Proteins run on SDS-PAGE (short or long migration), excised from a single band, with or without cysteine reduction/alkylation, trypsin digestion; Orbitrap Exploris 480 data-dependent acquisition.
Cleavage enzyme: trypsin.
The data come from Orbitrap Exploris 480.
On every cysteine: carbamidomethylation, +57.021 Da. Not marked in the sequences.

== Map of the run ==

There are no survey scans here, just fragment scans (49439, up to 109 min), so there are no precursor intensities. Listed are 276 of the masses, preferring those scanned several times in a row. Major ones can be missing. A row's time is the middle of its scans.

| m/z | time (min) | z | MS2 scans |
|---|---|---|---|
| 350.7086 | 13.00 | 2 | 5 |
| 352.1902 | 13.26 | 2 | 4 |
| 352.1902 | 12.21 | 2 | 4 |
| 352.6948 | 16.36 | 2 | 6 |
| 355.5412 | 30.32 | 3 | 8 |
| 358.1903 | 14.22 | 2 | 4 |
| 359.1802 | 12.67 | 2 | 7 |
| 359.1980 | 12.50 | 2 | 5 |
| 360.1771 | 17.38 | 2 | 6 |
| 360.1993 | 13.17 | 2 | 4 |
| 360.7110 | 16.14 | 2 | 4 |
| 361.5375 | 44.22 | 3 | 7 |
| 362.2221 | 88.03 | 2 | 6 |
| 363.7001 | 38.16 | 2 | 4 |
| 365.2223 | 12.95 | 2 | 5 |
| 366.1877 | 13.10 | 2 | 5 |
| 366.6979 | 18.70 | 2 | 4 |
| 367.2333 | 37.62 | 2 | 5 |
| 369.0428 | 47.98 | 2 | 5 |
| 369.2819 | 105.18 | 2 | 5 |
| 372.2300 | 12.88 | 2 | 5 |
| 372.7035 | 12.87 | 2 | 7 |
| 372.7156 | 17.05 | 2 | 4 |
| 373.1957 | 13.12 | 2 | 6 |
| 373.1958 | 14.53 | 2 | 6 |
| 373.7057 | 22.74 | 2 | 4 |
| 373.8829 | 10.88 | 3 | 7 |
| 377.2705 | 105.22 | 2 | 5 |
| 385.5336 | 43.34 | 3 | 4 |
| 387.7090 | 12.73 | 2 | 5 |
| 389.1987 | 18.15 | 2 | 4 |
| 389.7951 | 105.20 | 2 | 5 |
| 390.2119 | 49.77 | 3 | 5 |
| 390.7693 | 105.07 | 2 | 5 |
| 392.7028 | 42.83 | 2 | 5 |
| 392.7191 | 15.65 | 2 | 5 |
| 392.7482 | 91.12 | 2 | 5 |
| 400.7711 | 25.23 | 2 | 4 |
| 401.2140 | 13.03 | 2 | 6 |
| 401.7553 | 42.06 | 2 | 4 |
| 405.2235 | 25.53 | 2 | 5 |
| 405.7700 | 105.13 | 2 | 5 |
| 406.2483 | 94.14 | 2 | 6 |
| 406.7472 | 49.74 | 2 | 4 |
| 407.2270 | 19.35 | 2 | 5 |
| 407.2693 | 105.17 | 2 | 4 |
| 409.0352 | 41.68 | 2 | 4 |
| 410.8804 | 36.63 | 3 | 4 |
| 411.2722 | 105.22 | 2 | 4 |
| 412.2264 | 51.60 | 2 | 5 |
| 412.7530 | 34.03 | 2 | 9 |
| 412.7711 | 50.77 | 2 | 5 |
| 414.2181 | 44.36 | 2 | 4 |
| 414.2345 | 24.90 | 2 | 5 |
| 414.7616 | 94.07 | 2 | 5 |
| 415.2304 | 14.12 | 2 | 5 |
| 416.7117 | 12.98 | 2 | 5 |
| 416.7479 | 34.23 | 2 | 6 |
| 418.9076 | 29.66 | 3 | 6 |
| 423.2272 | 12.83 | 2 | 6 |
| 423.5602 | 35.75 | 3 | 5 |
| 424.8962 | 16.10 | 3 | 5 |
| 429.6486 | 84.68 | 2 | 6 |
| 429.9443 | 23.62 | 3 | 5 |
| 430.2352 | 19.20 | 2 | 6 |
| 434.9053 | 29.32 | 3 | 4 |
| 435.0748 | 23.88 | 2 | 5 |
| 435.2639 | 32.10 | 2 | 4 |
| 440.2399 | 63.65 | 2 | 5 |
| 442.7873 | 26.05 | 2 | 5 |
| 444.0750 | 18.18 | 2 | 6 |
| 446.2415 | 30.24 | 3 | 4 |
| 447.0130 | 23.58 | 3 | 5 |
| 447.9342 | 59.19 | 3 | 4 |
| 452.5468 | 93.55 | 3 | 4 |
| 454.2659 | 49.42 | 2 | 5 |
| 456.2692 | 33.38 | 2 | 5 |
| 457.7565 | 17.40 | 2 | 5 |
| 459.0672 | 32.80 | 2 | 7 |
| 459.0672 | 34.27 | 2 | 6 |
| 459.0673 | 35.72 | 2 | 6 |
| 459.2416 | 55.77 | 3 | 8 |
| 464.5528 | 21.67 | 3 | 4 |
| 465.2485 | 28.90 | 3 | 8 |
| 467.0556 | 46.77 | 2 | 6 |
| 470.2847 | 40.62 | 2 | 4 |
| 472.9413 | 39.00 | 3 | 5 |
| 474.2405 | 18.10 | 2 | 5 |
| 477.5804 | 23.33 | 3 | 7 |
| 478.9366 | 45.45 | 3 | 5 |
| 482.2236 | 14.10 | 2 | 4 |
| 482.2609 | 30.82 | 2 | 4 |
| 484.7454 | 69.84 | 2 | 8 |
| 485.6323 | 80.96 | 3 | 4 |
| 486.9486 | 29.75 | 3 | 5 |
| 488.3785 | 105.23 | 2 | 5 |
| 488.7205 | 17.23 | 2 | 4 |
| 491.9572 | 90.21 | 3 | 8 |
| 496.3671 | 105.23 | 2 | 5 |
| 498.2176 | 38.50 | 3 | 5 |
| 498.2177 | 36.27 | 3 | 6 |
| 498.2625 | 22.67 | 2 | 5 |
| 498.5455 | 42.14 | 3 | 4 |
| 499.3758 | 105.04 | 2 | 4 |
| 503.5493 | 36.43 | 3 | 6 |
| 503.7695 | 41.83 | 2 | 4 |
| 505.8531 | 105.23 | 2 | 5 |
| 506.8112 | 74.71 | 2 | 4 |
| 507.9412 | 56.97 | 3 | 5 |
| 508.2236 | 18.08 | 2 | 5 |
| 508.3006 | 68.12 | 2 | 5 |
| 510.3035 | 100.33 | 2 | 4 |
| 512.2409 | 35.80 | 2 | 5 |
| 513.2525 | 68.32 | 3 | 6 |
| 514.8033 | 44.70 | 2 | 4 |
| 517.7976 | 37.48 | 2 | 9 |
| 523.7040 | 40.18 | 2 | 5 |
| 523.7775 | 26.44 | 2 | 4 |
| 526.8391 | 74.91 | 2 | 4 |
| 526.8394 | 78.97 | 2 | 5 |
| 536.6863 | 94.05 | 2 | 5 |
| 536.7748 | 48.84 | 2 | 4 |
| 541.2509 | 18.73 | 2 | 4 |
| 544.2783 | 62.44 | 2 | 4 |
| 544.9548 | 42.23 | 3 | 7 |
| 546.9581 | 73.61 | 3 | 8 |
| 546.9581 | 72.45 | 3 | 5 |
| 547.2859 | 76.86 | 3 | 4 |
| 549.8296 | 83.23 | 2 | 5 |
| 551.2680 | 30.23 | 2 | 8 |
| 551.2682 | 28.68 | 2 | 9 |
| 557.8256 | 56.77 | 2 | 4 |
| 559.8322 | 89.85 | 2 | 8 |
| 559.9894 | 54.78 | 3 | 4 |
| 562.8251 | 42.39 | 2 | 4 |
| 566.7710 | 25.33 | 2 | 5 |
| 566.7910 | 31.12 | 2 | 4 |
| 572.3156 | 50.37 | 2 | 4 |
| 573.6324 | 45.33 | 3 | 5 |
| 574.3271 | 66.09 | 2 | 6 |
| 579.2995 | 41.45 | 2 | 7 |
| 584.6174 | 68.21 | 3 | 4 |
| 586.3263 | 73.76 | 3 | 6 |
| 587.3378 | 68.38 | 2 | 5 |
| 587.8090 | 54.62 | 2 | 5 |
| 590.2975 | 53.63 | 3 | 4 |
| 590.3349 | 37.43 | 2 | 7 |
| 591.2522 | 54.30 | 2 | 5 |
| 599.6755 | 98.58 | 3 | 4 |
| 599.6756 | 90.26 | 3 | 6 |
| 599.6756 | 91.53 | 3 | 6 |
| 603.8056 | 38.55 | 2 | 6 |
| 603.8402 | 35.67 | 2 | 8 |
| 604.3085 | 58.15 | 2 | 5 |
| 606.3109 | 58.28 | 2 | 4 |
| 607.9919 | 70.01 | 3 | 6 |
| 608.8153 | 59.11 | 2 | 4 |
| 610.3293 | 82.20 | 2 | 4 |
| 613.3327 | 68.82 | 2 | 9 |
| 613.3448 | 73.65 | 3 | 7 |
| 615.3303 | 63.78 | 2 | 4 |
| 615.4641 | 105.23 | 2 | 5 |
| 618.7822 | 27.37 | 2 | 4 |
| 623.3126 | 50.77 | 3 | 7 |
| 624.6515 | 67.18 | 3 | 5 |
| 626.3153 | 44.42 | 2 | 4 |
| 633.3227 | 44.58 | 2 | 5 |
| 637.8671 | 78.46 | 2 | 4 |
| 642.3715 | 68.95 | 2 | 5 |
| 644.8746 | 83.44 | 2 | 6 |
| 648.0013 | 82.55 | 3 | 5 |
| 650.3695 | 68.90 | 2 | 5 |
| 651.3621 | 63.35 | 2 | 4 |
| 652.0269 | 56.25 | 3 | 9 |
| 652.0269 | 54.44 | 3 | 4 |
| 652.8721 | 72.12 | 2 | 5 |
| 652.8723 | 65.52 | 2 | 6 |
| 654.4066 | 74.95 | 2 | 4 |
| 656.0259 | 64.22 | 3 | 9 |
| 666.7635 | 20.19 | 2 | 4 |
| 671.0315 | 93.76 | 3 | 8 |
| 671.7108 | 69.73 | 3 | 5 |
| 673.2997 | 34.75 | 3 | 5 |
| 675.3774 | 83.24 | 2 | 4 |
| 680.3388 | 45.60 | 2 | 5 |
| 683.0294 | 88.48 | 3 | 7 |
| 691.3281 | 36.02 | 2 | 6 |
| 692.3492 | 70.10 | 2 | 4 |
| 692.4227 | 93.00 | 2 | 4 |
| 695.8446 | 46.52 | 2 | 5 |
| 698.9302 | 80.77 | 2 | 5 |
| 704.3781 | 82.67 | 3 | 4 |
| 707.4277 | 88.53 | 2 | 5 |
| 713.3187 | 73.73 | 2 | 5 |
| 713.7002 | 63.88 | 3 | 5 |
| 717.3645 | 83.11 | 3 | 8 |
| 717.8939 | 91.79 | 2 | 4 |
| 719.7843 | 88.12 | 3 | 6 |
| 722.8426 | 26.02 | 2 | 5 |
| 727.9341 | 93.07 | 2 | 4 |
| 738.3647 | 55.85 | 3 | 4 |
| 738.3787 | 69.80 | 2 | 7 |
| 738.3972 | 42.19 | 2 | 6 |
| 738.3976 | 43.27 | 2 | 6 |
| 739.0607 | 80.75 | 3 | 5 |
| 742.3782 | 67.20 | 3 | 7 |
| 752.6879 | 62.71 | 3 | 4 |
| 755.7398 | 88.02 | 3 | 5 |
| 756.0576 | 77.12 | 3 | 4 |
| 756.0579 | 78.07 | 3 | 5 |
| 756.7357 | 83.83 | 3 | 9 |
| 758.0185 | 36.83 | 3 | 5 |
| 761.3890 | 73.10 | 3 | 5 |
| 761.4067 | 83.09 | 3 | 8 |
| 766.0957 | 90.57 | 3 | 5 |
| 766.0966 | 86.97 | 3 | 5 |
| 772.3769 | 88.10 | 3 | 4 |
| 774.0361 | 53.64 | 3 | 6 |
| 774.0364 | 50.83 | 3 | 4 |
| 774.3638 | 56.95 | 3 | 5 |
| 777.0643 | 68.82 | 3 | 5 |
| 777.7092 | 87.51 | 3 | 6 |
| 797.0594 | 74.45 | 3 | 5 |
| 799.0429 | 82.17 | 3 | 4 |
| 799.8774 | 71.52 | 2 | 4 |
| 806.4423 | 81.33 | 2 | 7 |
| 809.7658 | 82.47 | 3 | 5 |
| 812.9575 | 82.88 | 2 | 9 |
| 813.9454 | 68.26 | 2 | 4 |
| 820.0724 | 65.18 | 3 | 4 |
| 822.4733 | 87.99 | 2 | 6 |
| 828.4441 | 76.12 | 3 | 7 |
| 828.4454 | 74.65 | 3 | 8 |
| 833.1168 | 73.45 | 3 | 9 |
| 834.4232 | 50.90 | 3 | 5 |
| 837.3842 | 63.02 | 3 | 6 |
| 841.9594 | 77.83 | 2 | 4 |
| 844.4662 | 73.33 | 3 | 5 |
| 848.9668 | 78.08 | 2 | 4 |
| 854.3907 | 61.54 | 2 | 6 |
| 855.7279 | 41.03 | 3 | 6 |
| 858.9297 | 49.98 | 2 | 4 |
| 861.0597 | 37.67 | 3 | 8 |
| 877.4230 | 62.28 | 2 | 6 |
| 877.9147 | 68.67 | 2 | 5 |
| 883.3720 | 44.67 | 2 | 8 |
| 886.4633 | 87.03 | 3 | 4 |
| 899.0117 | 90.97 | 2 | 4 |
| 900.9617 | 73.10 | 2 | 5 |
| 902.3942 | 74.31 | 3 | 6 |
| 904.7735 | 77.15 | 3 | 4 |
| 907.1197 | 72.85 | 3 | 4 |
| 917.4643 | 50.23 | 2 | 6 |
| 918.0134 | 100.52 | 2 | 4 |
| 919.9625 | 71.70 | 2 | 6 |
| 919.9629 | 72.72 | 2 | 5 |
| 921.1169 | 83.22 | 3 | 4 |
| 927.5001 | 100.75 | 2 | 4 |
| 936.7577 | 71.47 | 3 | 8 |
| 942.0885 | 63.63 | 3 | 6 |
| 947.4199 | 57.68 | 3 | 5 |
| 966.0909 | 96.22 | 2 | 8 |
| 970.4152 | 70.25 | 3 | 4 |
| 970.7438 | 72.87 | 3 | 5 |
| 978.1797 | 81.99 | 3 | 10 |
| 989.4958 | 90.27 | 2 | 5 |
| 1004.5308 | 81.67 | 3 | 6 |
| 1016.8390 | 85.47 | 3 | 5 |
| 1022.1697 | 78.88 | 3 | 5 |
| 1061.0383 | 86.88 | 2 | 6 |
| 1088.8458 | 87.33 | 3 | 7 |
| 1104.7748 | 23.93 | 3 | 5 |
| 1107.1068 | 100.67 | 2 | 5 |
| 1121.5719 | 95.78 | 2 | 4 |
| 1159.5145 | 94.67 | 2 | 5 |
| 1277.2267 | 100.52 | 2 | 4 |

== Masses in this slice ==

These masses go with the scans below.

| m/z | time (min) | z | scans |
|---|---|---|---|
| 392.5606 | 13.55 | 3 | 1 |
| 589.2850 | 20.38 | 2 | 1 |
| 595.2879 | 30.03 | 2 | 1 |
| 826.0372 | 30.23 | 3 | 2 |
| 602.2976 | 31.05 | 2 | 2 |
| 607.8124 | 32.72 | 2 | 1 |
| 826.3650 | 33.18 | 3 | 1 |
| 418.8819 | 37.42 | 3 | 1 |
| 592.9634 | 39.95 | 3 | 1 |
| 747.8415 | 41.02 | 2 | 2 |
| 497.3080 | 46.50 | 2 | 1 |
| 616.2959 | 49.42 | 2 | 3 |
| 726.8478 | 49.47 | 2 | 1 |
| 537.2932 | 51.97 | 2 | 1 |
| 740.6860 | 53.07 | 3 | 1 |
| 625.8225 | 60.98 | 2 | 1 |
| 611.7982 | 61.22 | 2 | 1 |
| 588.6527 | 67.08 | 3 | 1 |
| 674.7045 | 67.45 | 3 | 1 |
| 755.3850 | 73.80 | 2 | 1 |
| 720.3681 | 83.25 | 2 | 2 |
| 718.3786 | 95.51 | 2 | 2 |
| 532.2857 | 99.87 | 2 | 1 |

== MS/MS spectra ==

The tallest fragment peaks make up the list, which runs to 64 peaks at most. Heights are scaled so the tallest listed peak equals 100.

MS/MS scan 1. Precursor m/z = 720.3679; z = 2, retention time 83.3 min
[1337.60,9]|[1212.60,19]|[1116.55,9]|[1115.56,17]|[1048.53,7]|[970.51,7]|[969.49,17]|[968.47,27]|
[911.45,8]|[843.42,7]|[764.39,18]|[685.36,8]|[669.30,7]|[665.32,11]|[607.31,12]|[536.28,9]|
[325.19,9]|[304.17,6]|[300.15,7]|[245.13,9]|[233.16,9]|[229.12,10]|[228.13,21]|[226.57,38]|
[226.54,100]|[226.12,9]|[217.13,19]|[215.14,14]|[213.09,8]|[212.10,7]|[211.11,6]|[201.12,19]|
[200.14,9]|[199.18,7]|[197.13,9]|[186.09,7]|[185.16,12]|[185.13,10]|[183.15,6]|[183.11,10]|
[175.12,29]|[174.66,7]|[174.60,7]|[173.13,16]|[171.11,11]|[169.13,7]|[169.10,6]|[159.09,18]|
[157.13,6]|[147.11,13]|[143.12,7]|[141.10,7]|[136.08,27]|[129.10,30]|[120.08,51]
Peak labels:
- 175.12: y1
- 536.28: y4
- 665.32: y5
- 764.39: y6
- 911.45: y7
- 968.47: y8
- 1212.60: y10
- 228.13: b2
- 325.19: b3
- 211.11: b2-NH3
- 200.14: a2
- 120.08: immonium F
- 136.08: immonium Y
Peptide call: INPFGFVETPYR, 0.99

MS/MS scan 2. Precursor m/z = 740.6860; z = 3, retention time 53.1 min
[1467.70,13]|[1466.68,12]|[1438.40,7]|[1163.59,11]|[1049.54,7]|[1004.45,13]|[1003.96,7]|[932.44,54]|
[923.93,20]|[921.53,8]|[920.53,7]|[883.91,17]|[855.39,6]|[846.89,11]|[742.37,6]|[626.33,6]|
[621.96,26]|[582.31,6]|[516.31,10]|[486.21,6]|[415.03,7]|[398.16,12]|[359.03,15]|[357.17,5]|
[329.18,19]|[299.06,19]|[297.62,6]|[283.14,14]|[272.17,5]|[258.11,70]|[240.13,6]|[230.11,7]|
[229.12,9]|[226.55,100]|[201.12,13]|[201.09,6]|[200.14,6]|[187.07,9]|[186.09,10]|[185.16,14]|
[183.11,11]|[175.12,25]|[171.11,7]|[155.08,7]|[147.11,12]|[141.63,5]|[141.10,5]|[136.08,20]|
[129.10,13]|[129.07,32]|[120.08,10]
Peak labels:
- 175.12: y1
- 516.31: y4
- 920.53: y7
- 1049.54: y8
- 1163.59: y9
- 582.31: y9 2+
- 1466.68: y12
- 855.39: y14 2+
- 883.91: y15 2+
- 932.44: y16 2+
- 129.07: b2
- 258.11: b3
- 357.17: b4
- 846.89: y14-NH3 2+
- 923.93: y16-NH3 2+
- 230.11: a3
- 329.18: a4
- 155.08: internal-PG
- 186.09: internal-GQ
- 187.07: internal-GE
- 201.12: internal-EV-CO
- 229.12: internal-EV
- 283.14: internal-PGQ
- 398.16: internal-PGQD
- 120.08: immonium F
Peptide call: AGEVPGQDSTDNEEFKEVLR, 0.99

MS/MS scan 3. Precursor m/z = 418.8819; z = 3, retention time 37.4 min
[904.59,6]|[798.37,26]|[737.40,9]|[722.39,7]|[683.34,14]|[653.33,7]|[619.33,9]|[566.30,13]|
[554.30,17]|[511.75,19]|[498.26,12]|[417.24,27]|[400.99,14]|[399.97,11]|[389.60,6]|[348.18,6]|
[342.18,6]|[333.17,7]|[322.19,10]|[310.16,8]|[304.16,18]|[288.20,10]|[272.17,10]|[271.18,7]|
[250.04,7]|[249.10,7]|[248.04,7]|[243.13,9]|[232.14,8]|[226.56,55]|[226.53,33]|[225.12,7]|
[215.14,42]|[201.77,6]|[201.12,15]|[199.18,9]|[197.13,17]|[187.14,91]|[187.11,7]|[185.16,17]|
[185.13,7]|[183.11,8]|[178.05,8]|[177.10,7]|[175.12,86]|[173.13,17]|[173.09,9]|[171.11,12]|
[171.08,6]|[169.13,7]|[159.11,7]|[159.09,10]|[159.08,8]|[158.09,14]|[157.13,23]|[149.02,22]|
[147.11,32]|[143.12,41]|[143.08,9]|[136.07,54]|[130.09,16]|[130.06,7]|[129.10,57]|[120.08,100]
Peak labels:
- 175.12: y1
- 304.16: y2
- 417.24: y3
- 554.30: y4
- 683.34: y5
- 342.18: y5 2+
- 798.37: y6
- 215.14: b2
- 158.09: y1-NH3
- 333.17: y5-H2O 2+
- 511.75: y8-H2O 2+
- 197.13: b2-H2O
- 187.14: a2
Peptide call: TLELDEHLQ[Deamidated]R, 0.99

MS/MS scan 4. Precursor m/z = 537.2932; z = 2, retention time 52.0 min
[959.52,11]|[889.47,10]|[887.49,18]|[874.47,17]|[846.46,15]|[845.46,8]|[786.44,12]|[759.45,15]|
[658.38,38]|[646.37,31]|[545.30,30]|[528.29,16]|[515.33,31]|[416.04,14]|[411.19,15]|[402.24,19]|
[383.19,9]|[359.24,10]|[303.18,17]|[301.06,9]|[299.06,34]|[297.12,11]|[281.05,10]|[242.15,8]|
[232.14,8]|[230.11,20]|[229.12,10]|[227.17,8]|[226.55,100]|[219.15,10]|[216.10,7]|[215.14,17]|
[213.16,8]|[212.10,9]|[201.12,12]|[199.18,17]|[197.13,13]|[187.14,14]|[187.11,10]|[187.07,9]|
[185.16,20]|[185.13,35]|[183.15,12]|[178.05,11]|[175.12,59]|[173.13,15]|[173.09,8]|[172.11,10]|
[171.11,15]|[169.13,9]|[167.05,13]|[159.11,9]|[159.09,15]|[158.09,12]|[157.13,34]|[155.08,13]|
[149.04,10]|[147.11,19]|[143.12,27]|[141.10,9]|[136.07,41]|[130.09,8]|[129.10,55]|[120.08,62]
Peak labels:
- 175.12: y1
- 232.14: y2
- 303.18: y3
- 402.24: y4
- 515.33: y5
- 646.37: y6
- 759.45: y7
- 874.47: y8
- 158.09: y1-NH3
- 297.12: b3-H2O
- 411.19: b4-NH3
- 172.11: a2
- 528.29: precursor-H2O 2+
Peptide call: QADLMIVAGR, 0.99

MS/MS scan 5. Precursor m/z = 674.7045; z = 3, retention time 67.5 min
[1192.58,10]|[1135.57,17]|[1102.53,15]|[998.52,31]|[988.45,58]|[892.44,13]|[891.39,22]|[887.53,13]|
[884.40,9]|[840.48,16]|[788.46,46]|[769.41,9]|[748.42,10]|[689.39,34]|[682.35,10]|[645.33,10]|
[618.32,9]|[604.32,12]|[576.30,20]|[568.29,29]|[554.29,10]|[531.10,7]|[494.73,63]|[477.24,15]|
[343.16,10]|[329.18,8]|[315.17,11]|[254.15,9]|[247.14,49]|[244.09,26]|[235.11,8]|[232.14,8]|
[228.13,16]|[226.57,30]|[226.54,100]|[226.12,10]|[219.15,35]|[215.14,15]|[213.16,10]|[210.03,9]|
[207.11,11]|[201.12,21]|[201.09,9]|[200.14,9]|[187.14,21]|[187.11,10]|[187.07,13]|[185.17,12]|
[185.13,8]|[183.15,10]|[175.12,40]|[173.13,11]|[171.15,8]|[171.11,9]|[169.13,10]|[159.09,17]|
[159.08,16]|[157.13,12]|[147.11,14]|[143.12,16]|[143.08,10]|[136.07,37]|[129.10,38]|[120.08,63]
Peak labels: no ion series assigned
Peptide call: unidentified

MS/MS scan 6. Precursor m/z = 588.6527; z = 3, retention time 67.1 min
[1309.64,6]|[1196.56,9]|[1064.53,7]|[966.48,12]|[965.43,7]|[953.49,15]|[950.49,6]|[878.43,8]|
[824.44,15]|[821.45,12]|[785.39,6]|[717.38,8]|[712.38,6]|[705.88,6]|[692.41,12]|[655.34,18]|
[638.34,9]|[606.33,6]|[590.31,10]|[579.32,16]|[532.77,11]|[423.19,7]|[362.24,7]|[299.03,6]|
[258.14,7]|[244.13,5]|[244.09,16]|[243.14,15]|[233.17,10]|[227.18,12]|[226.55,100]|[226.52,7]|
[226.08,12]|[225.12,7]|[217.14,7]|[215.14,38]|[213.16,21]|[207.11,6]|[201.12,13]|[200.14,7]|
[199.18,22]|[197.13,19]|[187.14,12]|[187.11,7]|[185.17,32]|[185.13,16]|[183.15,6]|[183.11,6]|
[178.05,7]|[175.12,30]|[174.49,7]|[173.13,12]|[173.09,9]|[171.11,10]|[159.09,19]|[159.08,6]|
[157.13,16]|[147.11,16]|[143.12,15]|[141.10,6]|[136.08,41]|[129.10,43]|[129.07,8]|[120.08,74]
Peak labels:
- 147.11: y1
- 362.24: y3
- 638.34: y5
- 824.44: y7
- 953.49: y8
- 1196.56: y10
- 1309.64: y11
- 655.34: y11 2+
- 243.14: b2
- 129.10: y1-H2O
- 1064.53: y9-NH3
- 532.77: y9-NH3 2+
- 225.12: b2-H2O
- 215.14: a2
- 120.08: immonium F
Peptide call: EIVLLDQESVFESKK, 0.99

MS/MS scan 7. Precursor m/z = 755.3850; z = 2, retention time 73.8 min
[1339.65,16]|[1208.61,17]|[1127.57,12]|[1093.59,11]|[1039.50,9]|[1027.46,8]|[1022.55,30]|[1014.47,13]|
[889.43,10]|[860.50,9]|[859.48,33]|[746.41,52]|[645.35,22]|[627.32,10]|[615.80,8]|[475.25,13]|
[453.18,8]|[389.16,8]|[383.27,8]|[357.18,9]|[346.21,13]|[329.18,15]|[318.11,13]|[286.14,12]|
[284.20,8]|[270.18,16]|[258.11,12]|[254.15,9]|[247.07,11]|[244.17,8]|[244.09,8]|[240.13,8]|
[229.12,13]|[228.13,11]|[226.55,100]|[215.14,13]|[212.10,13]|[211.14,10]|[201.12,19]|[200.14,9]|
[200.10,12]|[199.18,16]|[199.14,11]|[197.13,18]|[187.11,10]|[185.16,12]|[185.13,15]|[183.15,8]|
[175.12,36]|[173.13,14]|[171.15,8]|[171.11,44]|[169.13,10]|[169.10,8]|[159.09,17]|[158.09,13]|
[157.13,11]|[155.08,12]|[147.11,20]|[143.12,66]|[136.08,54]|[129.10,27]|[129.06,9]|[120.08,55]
Peak labels:
- 147.11: y1
- 346.21: y3
- 475.25: y4
- 645.35: y6
- 746.41: y7
- 859.48: y8
- 1022.55: y9
- 1093.59: y10
- 1208.61: y11
- 1339.65: y12
- 171.11: b2
- 129.10: y1-H2O
- 200.14: y2-H2O
- 201.12: y2-NH3
- 329.18: y3-NH3
- 143.12: a2
- 318.11: internal-MDA
- 136.08: immonium Y
Peptide call: AVMDAYLTGLEQAK, 0.99

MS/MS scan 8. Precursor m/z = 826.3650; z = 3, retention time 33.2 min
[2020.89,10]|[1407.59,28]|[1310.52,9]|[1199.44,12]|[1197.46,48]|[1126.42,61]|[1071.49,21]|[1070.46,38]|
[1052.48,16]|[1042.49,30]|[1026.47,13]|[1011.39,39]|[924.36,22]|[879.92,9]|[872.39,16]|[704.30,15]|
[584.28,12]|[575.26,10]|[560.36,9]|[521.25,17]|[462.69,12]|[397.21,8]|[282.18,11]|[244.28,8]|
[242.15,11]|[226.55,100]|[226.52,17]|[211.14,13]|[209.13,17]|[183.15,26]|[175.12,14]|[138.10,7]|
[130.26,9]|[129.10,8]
Peak labels:
- 175.12: y1
- 521.25: y4
- 924.36: y7
- 462.69: y7 2+
- 1011.39: y8
- 1126.42: y9
- 1197.46: y10
- 1407.59: y12
- 704.30: y12 2+
- 242.15: b2
- 872.39: b7
- 584.28: b10 2+
- 1052.48: b9-H2O
- 575.26: b10-H2O 2+
- 183.15: internal-PL-CO
- 211.14: internal-PL
- 282.18: internal-PLA
- 397.21: internal-PLAN[Deamidated]
Peptide call: LQCRPCGPTPLAN[Deamidated]SCNESCVR, 0.99

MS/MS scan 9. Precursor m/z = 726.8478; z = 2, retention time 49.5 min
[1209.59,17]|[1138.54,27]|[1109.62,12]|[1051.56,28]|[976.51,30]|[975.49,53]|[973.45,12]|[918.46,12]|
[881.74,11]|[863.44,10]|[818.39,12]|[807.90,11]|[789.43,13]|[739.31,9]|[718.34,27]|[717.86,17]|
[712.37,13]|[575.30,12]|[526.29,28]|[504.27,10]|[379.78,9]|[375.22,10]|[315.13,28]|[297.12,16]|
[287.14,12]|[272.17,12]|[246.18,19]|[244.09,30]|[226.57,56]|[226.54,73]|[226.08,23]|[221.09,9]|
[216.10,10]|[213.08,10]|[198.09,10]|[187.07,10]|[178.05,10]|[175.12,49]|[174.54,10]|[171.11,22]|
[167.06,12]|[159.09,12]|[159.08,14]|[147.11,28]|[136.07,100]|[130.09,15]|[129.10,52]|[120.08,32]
Peak labels:
- 147.11: y1
- 246.18: y2
- 375.22: y3
- 504.27: y4
- 575.30: y5
- 789.43: y7
- 918.46: y8
- 975.49: y9
- 1138.54: y10
- 1209.59: y11
- 244.09: b2
- 315.13: b3
- 129.10: y1-H2O
- 130.09: y1-NH3
- 226.08: b2-H2O
- 297.12: b3-H2O
- 216.10: a2
- 287.14: a3
- 718.34: precursor-NH3 2+
- 159.08: internal-DA-CO
- 187.07: internal-DA
- 221.09: internal-YG
- 136.07: immonium Y
Peptide call: QDAYGETLAEEVK, 0.99

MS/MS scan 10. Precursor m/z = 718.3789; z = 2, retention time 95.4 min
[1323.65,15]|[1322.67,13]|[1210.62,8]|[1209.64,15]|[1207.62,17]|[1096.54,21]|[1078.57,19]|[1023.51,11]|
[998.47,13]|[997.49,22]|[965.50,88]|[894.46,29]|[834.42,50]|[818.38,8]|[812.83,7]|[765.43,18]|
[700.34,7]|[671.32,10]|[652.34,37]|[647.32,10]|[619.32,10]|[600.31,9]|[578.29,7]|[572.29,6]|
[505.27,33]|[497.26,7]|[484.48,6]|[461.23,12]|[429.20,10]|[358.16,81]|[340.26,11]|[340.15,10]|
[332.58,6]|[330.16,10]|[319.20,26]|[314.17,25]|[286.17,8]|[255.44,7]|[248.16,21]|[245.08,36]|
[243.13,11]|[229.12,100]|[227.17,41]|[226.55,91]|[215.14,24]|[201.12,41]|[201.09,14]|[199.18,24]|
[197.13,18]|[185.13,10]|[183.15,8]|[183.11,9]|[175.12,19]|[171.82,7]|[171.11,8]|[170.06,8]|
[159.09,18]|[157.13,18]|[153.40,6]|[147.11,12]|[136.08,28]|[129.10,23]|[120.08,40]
Peak labels:
- 147.11: y1
- 248.16: y2
- 319.20: y3
- 505.27: y4
- 652.34: y5
- 765.43: y6
- 894.46: y7
- 965.50: y8
- 1078.57: y9
- 1207.62: y10
- 1322.67: y11
- 229.12: b2
- 358.16: b3
- 671.32: b6
- 129.10: y1-H2O
- 340.15: b3-H2O
- 201.12: a2
- 330.16: a3
- 157.13: internal-IA-CO
- 185.13: internal-IA
- 201.09: internal-AE
- 215.14: internal-EI-CO
- 243.13: internal-EI
- 245.08: internal-DE
- 314.17: internal-EIA
- 429.20: internal-DEIA
- 120.08: immonium F
- 159.09: immonium W
Peptide call: IDEIAEIFWATK, 0.99

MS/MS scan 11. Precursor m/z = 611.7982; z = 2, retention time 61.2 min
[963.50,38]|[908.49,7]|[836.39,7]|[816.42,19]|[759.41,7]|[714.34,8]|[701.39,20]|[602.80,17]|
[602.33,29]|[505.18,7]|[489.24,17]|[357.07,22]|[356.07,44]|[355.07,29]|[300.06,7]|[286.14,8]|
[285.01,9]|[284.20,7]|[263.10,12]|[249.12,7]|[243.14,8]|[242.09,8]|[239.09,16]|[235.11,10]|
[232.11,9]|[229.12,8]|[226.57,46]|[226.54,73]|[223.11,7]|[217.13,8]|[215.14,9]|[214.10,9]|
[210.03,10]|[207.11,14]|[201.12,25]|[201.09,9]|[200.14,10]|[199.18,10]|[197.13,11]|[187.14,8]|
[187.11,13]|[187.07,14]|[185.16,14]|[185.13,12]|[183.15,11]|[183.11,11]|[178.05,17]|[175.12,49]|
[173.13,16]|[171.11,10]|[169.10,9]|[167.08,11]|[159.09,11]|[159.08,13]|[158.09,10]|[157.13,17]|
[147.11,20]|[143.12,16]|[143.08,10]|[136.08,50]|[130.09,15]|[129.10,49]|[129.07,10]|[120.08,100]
Peak labels:
- 175.12: y1
- 489.24: y4
- 602.33: y5
- 701.39: y6
- 816.42: y7
- 963.50: y8
- 158.09: y1-NH3
- 232.11: a2
- 602.80: precursor-H2O 2+
- 120.08: immonium F
Peptide call: QMFDVIENAR, 0.99

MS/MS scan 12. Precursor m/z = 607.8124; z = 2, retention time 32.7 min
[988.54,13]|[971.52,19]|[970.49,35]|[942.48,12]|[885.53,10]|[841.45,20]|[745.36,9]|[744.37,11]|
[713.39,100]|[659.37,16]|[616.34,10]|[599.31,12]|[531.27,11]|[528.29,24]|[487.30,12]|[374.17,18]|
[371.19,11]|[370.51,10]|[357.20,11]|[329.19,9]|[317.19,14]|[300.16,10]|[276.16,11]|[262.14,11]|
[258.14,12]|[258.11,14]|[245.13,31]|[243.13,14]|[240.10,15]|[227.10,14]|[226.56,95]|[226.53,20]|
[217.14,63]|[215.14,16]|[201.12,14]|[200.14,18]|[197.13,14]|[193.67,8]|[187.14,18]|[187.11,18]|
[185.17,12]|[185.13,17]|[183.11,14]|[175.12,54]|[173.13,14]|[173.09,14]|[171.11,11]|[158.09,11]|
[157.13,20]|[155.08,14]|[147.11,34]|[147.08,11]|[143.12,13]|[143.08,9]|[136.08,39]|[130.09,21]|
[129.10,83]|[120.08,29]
Peak labels:
- 175.12: y1
- 317.19: y3
- 487.30: y5
- 616.34: y6
- 713.39: y7
- 357.20: y7 2+
- 841.45: y8
- 970.49: y9
- 245.13: b2
- 374.17: b3
- 158.09: y1-NH3
- 599.31: y6-NH3
- 300.16: y6-NH3 2+
- 217.14: a2
- 371.19: internal-LEQ
Peptide call: MLEQPEAVAAR, 0.99

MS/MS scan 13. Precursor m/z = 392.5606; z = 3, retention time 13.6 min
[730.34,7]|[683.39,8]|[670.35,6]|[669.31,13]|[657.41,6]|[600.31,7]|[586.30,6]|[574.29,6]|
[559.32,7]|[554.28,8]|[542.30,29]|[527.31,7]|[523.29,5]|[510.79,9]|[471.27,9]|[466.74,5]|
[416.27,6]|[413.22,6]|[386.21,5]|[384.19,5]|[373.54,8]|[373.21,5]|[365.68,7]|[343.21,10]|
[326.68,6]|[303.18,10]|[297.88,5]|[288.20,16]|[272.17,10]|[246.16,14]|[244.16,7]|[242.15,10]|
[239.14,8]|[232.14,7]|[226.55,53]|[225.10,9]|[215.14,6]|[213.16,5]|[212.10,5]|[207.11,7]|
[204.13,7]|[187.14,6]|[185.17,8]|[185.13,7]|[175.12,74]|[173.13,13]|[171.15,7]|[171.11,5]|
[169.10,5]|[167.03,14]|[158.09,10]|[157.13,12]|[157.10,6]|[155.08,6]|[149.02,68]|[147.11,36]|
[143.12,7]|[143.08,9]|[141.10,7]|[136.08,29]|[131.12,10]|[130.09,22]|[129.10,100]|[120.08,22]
Peak labels: no ion series assigned
Peptide call: none found

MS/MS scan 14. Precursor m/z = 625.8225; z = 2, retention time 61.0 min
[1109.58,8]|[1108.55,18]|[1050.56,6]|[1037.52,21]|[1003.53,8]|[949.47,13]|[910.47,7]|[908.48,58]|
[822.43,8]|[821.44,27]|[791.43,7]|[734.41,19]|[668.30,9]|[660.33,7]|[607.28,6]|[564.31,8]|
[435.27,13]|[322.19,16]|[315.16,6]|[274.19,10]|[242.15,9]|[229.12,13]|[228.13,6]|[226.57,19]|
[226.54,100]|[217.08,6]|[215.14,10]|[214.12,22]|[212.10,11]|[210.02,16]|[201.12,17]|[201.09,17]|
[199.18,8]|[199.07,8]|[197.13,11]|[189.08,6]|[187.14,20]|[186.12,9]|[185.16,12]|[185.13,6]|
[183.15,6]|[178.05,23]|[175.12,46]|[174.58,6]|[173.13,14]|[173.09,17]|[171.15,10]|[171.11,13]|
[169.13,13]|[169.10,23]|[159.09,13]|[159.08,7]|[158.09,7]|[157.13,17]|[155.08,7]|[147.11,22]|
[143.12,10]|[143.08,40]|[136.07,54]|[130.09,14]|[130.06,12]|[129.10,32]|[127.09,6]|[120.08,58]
Peak labels:
- 175.12: y1
- 322.19: y2
- 435.27: y3
- 564.31: y4
- 734.41: y6
- 821.44: y7
- 908.48: y8
- 1037.52: y9
- 1108.55: y10
- 143.08: b2
- 214.12: b3
- 158.09: y1-NH3
- 186.12: a3
- 120.08: immonium F
Peptide call: AAAESSGLELFR, 0.99

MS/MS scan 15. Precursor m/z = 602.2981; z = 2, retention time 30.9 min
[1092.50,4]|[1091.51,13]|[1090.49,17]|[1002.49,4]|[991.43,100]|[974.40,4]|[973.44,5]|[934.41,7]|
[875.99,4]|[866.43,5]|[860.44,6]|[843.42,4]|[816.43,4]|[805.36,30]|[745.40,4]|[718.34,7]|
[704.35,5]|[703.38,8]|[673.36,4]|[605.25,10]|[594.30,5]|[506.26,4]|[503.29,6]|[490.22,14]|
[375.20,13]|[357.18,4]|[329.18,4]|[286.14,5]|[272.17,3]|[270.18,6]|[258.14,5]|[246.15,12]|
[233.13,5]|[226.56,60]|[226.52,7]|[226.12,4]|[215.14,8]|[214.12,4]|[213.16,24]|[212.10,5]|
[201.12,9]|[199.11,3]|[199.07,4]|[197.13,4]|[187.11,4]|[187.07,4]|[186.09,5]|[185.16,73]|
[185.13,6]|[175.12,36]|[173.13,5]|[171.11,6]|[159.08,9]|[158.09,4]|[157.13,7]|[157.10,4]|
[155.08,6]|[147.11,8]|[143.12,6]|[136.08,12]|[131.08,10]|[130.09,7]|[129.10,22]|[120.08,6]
Peak labels: no ion series assigned
Peptide call: no reliable match

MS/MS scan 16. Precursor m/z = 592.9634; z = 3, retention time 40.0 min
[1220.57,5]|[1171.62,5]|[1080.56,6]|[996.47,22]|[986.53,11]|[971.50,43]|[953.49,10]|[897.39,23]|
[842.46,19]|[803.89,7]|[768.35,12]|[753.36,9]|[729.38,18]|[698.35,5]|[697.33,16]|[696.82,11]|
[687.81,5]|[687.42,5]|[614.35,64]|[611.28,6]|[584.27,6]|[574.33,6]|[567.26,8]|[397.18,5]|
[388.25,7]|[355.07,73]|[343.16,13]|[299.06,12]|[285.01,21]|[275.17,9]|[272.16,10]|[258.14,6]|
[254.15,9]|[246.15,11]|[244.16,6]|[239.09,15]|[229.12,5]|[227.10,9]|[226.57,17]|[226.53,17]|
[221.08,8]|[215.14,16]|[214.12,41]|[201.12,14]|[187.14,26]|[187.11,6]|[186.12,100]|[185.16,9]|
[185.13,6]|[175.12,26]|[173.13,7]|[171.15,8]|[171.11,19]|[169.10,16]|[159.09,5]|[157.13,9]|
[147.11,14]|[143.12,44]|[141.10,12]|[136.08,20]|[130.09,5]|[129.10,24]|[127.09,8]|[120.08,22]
Peak labels:
- 175.12: y1
- 246.15: y2
- 768.35: y6
- 897.39: y7
- 996.47: y8
- 567.26: y9 2+
- 696.82: y12 2+
- 753.36: y13 2+
- 803.89: y14 2+
- 171.11: b2
- 272.16: b3
- 687.81: y12-H2O 2+
- 254.15: b3-H2O
- 143.12: a2
- 244.16: a3
- 397.18: internal-STAH
- 136.08: immonium Y
- 697.33: y12 2+ isotope
Peptide call: GITISTAHVEYETD[Methyl]AR, 0.50; alternatively GITISTAHVEYE[Methyl]TDAR, 0.35
The doubt is over which residue is modified.

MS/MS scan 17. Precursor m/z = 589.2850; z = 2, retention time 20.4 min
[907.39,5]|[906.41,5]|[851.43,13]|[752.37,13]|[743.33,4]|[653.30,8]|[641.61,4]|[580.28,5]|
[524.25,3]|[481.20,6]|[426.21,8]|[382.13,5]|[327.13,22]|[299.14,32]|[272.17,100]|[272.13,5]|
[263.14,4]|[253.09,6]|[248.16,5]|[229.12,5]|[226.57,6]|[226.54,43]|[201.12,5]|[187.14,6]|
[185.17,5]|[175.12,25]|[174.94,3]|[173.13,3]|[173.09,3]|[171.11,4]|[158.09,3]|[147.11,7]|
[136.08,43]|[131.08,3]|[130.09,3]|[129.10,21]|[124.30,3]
Peak labels:
- 175.12: y1
- 272.17: y2
- 524.25: y4
- 653.30: y5
- 752.37: y6
- 851.43: y7
- 327.13: b2
- 426.21: b3
- 906.41: b7
- 158.09: y1-NH3
- 299.14: a2
- 580.28: precursor-H2O 2+
- 201.12: internal-VE-CO
- 229.12: internal-VE
- 253.09: internal-HD
- 263.14: internal-YV
- 382.13: internal-EHD
- 481.20: internal-VEHD
- 136.08: immonium Y
Peptide call: YYVVEHDPR, 0.99

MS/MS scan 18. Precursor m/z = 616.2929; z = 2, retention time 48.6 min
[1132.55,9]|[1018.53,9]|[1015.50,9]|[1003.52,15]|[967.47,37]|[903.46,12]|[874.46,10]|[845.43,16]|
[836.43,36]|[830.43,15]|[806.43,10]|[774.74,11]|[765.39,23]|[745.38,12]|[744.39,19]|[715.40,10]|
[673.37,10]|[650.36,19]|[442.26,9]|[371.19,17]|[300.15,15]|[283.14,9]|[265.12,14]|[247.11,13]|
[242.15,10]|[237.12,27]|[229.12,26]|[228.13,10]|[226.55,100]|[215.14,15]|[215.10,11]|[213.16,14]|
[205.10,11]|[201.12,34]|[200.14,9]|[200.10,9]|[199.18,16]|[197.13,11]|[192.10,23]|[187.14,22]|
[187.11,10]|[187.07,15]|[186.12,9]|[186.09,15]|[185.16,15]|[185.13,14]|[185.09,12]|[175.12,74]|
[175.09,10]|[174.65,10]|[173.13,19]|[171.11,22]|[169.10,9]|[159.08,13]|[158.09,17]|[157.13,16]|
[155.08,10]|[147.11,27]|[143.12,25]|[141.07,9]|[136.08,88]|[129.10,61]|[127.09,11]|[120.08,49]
Peak labels:
- 175.12: y1
- 650.36: y5
- 765.39: y6
- 836.43: y7
- 967.47: y8
- 265.12: b2
- 158.09: y1-NH3
- 247.11: b2-H2O
- 237.12: a2
- 136.08: immonium Y
Peptide call: YTMADQLAYR, 0.99

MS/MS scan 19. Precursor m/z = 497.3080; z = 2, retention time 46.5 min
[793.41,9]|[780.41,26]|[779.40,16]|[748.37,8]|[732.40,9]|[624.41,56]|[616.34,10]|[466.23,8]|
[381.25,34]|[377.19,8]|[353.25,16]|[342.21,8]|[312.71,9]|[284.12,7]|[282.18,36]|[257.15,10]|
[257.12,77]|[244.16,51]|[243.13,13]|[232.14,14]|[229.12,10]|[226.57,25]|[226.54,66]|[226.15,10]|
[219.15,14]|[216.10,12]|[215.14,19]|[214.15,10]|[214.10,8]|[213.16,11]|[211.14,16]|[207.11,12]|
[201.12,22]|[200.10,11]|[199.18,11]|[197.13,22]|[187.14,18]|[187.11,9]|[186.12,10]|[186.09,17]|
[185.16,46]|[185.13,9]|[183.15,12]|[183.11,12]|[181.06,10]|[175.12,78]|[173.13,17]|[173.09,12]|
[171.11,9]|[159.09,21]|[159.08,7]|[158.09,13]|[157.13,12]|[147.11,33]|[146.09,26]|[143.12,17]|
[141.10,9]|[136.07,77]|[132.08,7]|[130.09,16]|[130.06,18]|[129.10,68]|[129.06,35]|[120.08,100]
Peak labels:
- 147.11: y1
- 244.16: y2
- 624.41: y6
- 312.71: y6 2+
- 129.06: b2
- 257.12: b3
- 129.10: y1-H2O
- 130.09: y1-NH3
- 226.15: y2-H2O
Peptide call: AGQIPLAVPK, 0.95

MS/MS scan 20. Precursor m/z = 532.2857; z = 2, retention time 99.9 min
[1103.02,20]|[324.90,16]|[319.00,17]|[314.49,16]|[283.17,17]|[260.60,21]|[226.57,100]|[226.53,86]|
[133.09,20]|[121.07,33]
Peak labels: no ion series assigned
Peptide call: not identified

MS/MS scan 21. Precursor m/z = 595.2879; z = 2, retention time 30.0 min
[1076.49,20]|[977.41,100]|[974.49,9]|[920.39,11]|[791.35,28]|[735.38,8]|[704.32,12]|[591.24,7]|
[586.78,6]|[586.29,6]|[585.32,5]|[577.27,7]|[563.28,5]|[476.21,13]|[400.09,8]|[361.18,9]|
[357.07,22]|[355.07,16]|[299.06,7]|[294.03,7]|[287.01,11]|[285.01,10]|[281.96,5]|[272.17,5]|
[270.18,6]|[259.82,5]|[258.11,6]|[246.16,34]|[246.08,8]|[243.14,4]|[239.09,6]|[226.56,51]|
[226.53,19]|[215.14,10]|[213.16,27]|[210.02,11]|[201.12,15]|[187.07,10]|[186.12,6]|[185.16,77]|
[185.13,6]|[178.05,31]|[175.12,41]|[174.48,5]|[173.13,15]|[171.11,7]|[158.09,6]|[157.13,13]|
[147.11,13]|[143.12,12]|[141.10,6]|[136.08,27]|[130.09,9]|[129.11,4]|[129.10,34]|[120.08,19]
Peak labels:
- 175.12: y1
- 246.16: y2
- 361.18: y3
- 476.21: y4
- 591.24: y5
- 704.32: y6
- 791.35: y7
- 920.39: y8
- 977.41: y9
- 1076.49: y10
- 213.16: b2
- 270.18: b3
- 158.09: y1-NH3
- 185.16: a2
- 173.13: internal-SL-CO
- 187.07: internal-GE
- 201.12: internal-SL
Peptide call: IVGESLDDDAR, 0.99

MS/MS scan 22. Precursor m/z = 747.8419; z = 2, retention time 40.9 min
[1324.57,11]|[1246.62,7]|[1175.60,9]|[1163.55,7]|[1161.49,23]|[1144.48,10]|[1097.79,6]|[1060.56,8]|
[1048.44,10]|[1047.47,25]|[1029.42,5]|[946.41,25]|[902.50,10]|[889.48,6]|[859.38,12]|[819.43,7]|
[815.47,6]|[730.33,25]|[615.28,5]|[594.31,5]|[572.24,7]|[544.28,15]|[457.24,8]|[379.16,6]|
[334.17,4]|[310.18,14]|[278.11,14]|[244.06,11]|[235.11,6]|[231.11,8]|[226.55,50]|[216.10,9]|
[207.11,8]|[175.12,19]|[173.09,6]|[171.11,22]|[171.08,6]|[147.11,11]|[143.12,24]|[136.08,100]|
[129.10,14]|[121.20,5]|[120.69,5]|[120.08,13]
Peak labels:
- 147.11: y1
- 310.18: y2
- 457.24: y3
- 544.28: y4
- 730.33: y6
- 859.38: y7
- 946.41: y8
- 1047.47: y9
- 1161.49: y10
- 1324.57: y11
- 171.11: b2
- 129.10: y1-H2O
- 1144.48: y10-NH3
- 572.24: y10-H2O 2+
- 143.12: a2
- 207.11: internal-AY-CO
- 216.10: internal-NT
- 235.11: internal-AY
- 278.11: internal-YN
- 379.16: internal-YNT
- 120.08: immonium F
- 136.08: immonium Y
Peptide call: VAYNTSEGESFYK, 0.99

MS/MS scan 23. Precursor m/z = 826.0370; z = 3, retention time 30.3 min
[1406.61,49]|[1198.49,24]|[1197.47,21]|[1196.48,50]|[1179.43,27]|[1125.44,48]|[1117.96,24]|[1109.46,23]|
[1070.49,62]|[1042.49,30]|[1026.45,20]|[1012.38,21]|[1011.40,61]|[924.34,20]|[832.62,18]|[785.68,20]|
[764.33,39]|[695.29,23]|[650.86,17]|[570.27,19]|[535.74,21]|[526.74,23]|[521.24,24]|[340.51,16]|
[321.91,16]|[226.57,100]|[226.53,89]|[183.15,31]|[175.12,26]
Relative to scan 8, this peptide measures about 0.98 Da lighter. Shared peaks include that scan's y1, y4 and y8. Shifted by that mass: that scan's y9 to 1125.44, y10 to 1196.48, y12 to 1406.61.
Peak labels:
- 175.12: y1
- 521.24: y4
- 764.33: y6
- 1011.40: y8
- 1125.44: y9
- 1196.48: y10
- 1406.61: y12
- 1117.96: y19 2+
- 1070.49: b9
- 535.74: b9 2+
- 1179.43: y10-NH3
- 695.29: y12-NH3 2+
- 1109.46: y19-NH3 2+
- 526.74: b9-H2O 2+
- 1042.49: a9
Peptide call: LQCRPCGPTPLANSCNESCVR, 0.90

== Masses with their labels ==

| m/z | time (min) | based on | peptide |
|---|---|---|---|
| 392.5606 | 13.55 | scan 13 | not assigned |
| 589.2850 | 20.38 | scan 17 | YYVVEHDPR |
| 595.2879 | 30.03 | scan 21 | IVGESLDDDAR |
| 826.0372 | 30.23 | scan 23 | LQCRPCGPTPLANSCNESCVR |
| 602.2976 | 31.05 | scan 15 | not assigned |
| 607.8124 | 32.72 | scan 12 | MLEQPEAVAAR |
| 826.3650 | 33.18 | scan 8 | LQCRPCGPTPLAN[Deamidated]SCNESCVR |
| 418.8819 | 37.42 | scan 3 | TLELDEHLQ[Deamidated]R |
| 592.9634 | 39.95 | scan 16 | GITISTAHVEYETD[Methyl]AR (site uncertain) |
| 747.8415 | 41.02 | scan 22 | VAYNTSEGESFYK |
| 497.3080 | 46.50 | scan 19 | AGQIPLAVPK |
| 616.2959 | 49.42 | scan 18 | YTMADQLAYR |
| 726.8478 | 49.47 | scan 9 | QDAYGETLAEEVK |
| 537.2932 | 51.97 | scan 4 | QADLMIVAGR |
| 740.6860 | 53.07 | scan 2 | AGEVPGQDSTDNEEFKEVLR |
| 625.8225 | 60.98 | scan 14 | AAAESSGLELFR |
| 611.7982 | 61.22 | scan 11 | QMFDVIENAR |
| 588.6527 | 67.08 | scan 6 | EIVLLDQESVFESKK |
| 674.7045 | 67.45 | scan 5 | not assigned |
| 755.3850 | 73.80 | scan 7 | AVMDAYLTGLEQAK |
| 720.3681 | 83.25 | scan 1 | INPFGFVETPYR |
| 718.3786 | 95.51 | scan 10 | IDEIAEIFWATK |
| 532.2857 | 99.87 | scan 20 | not assigned |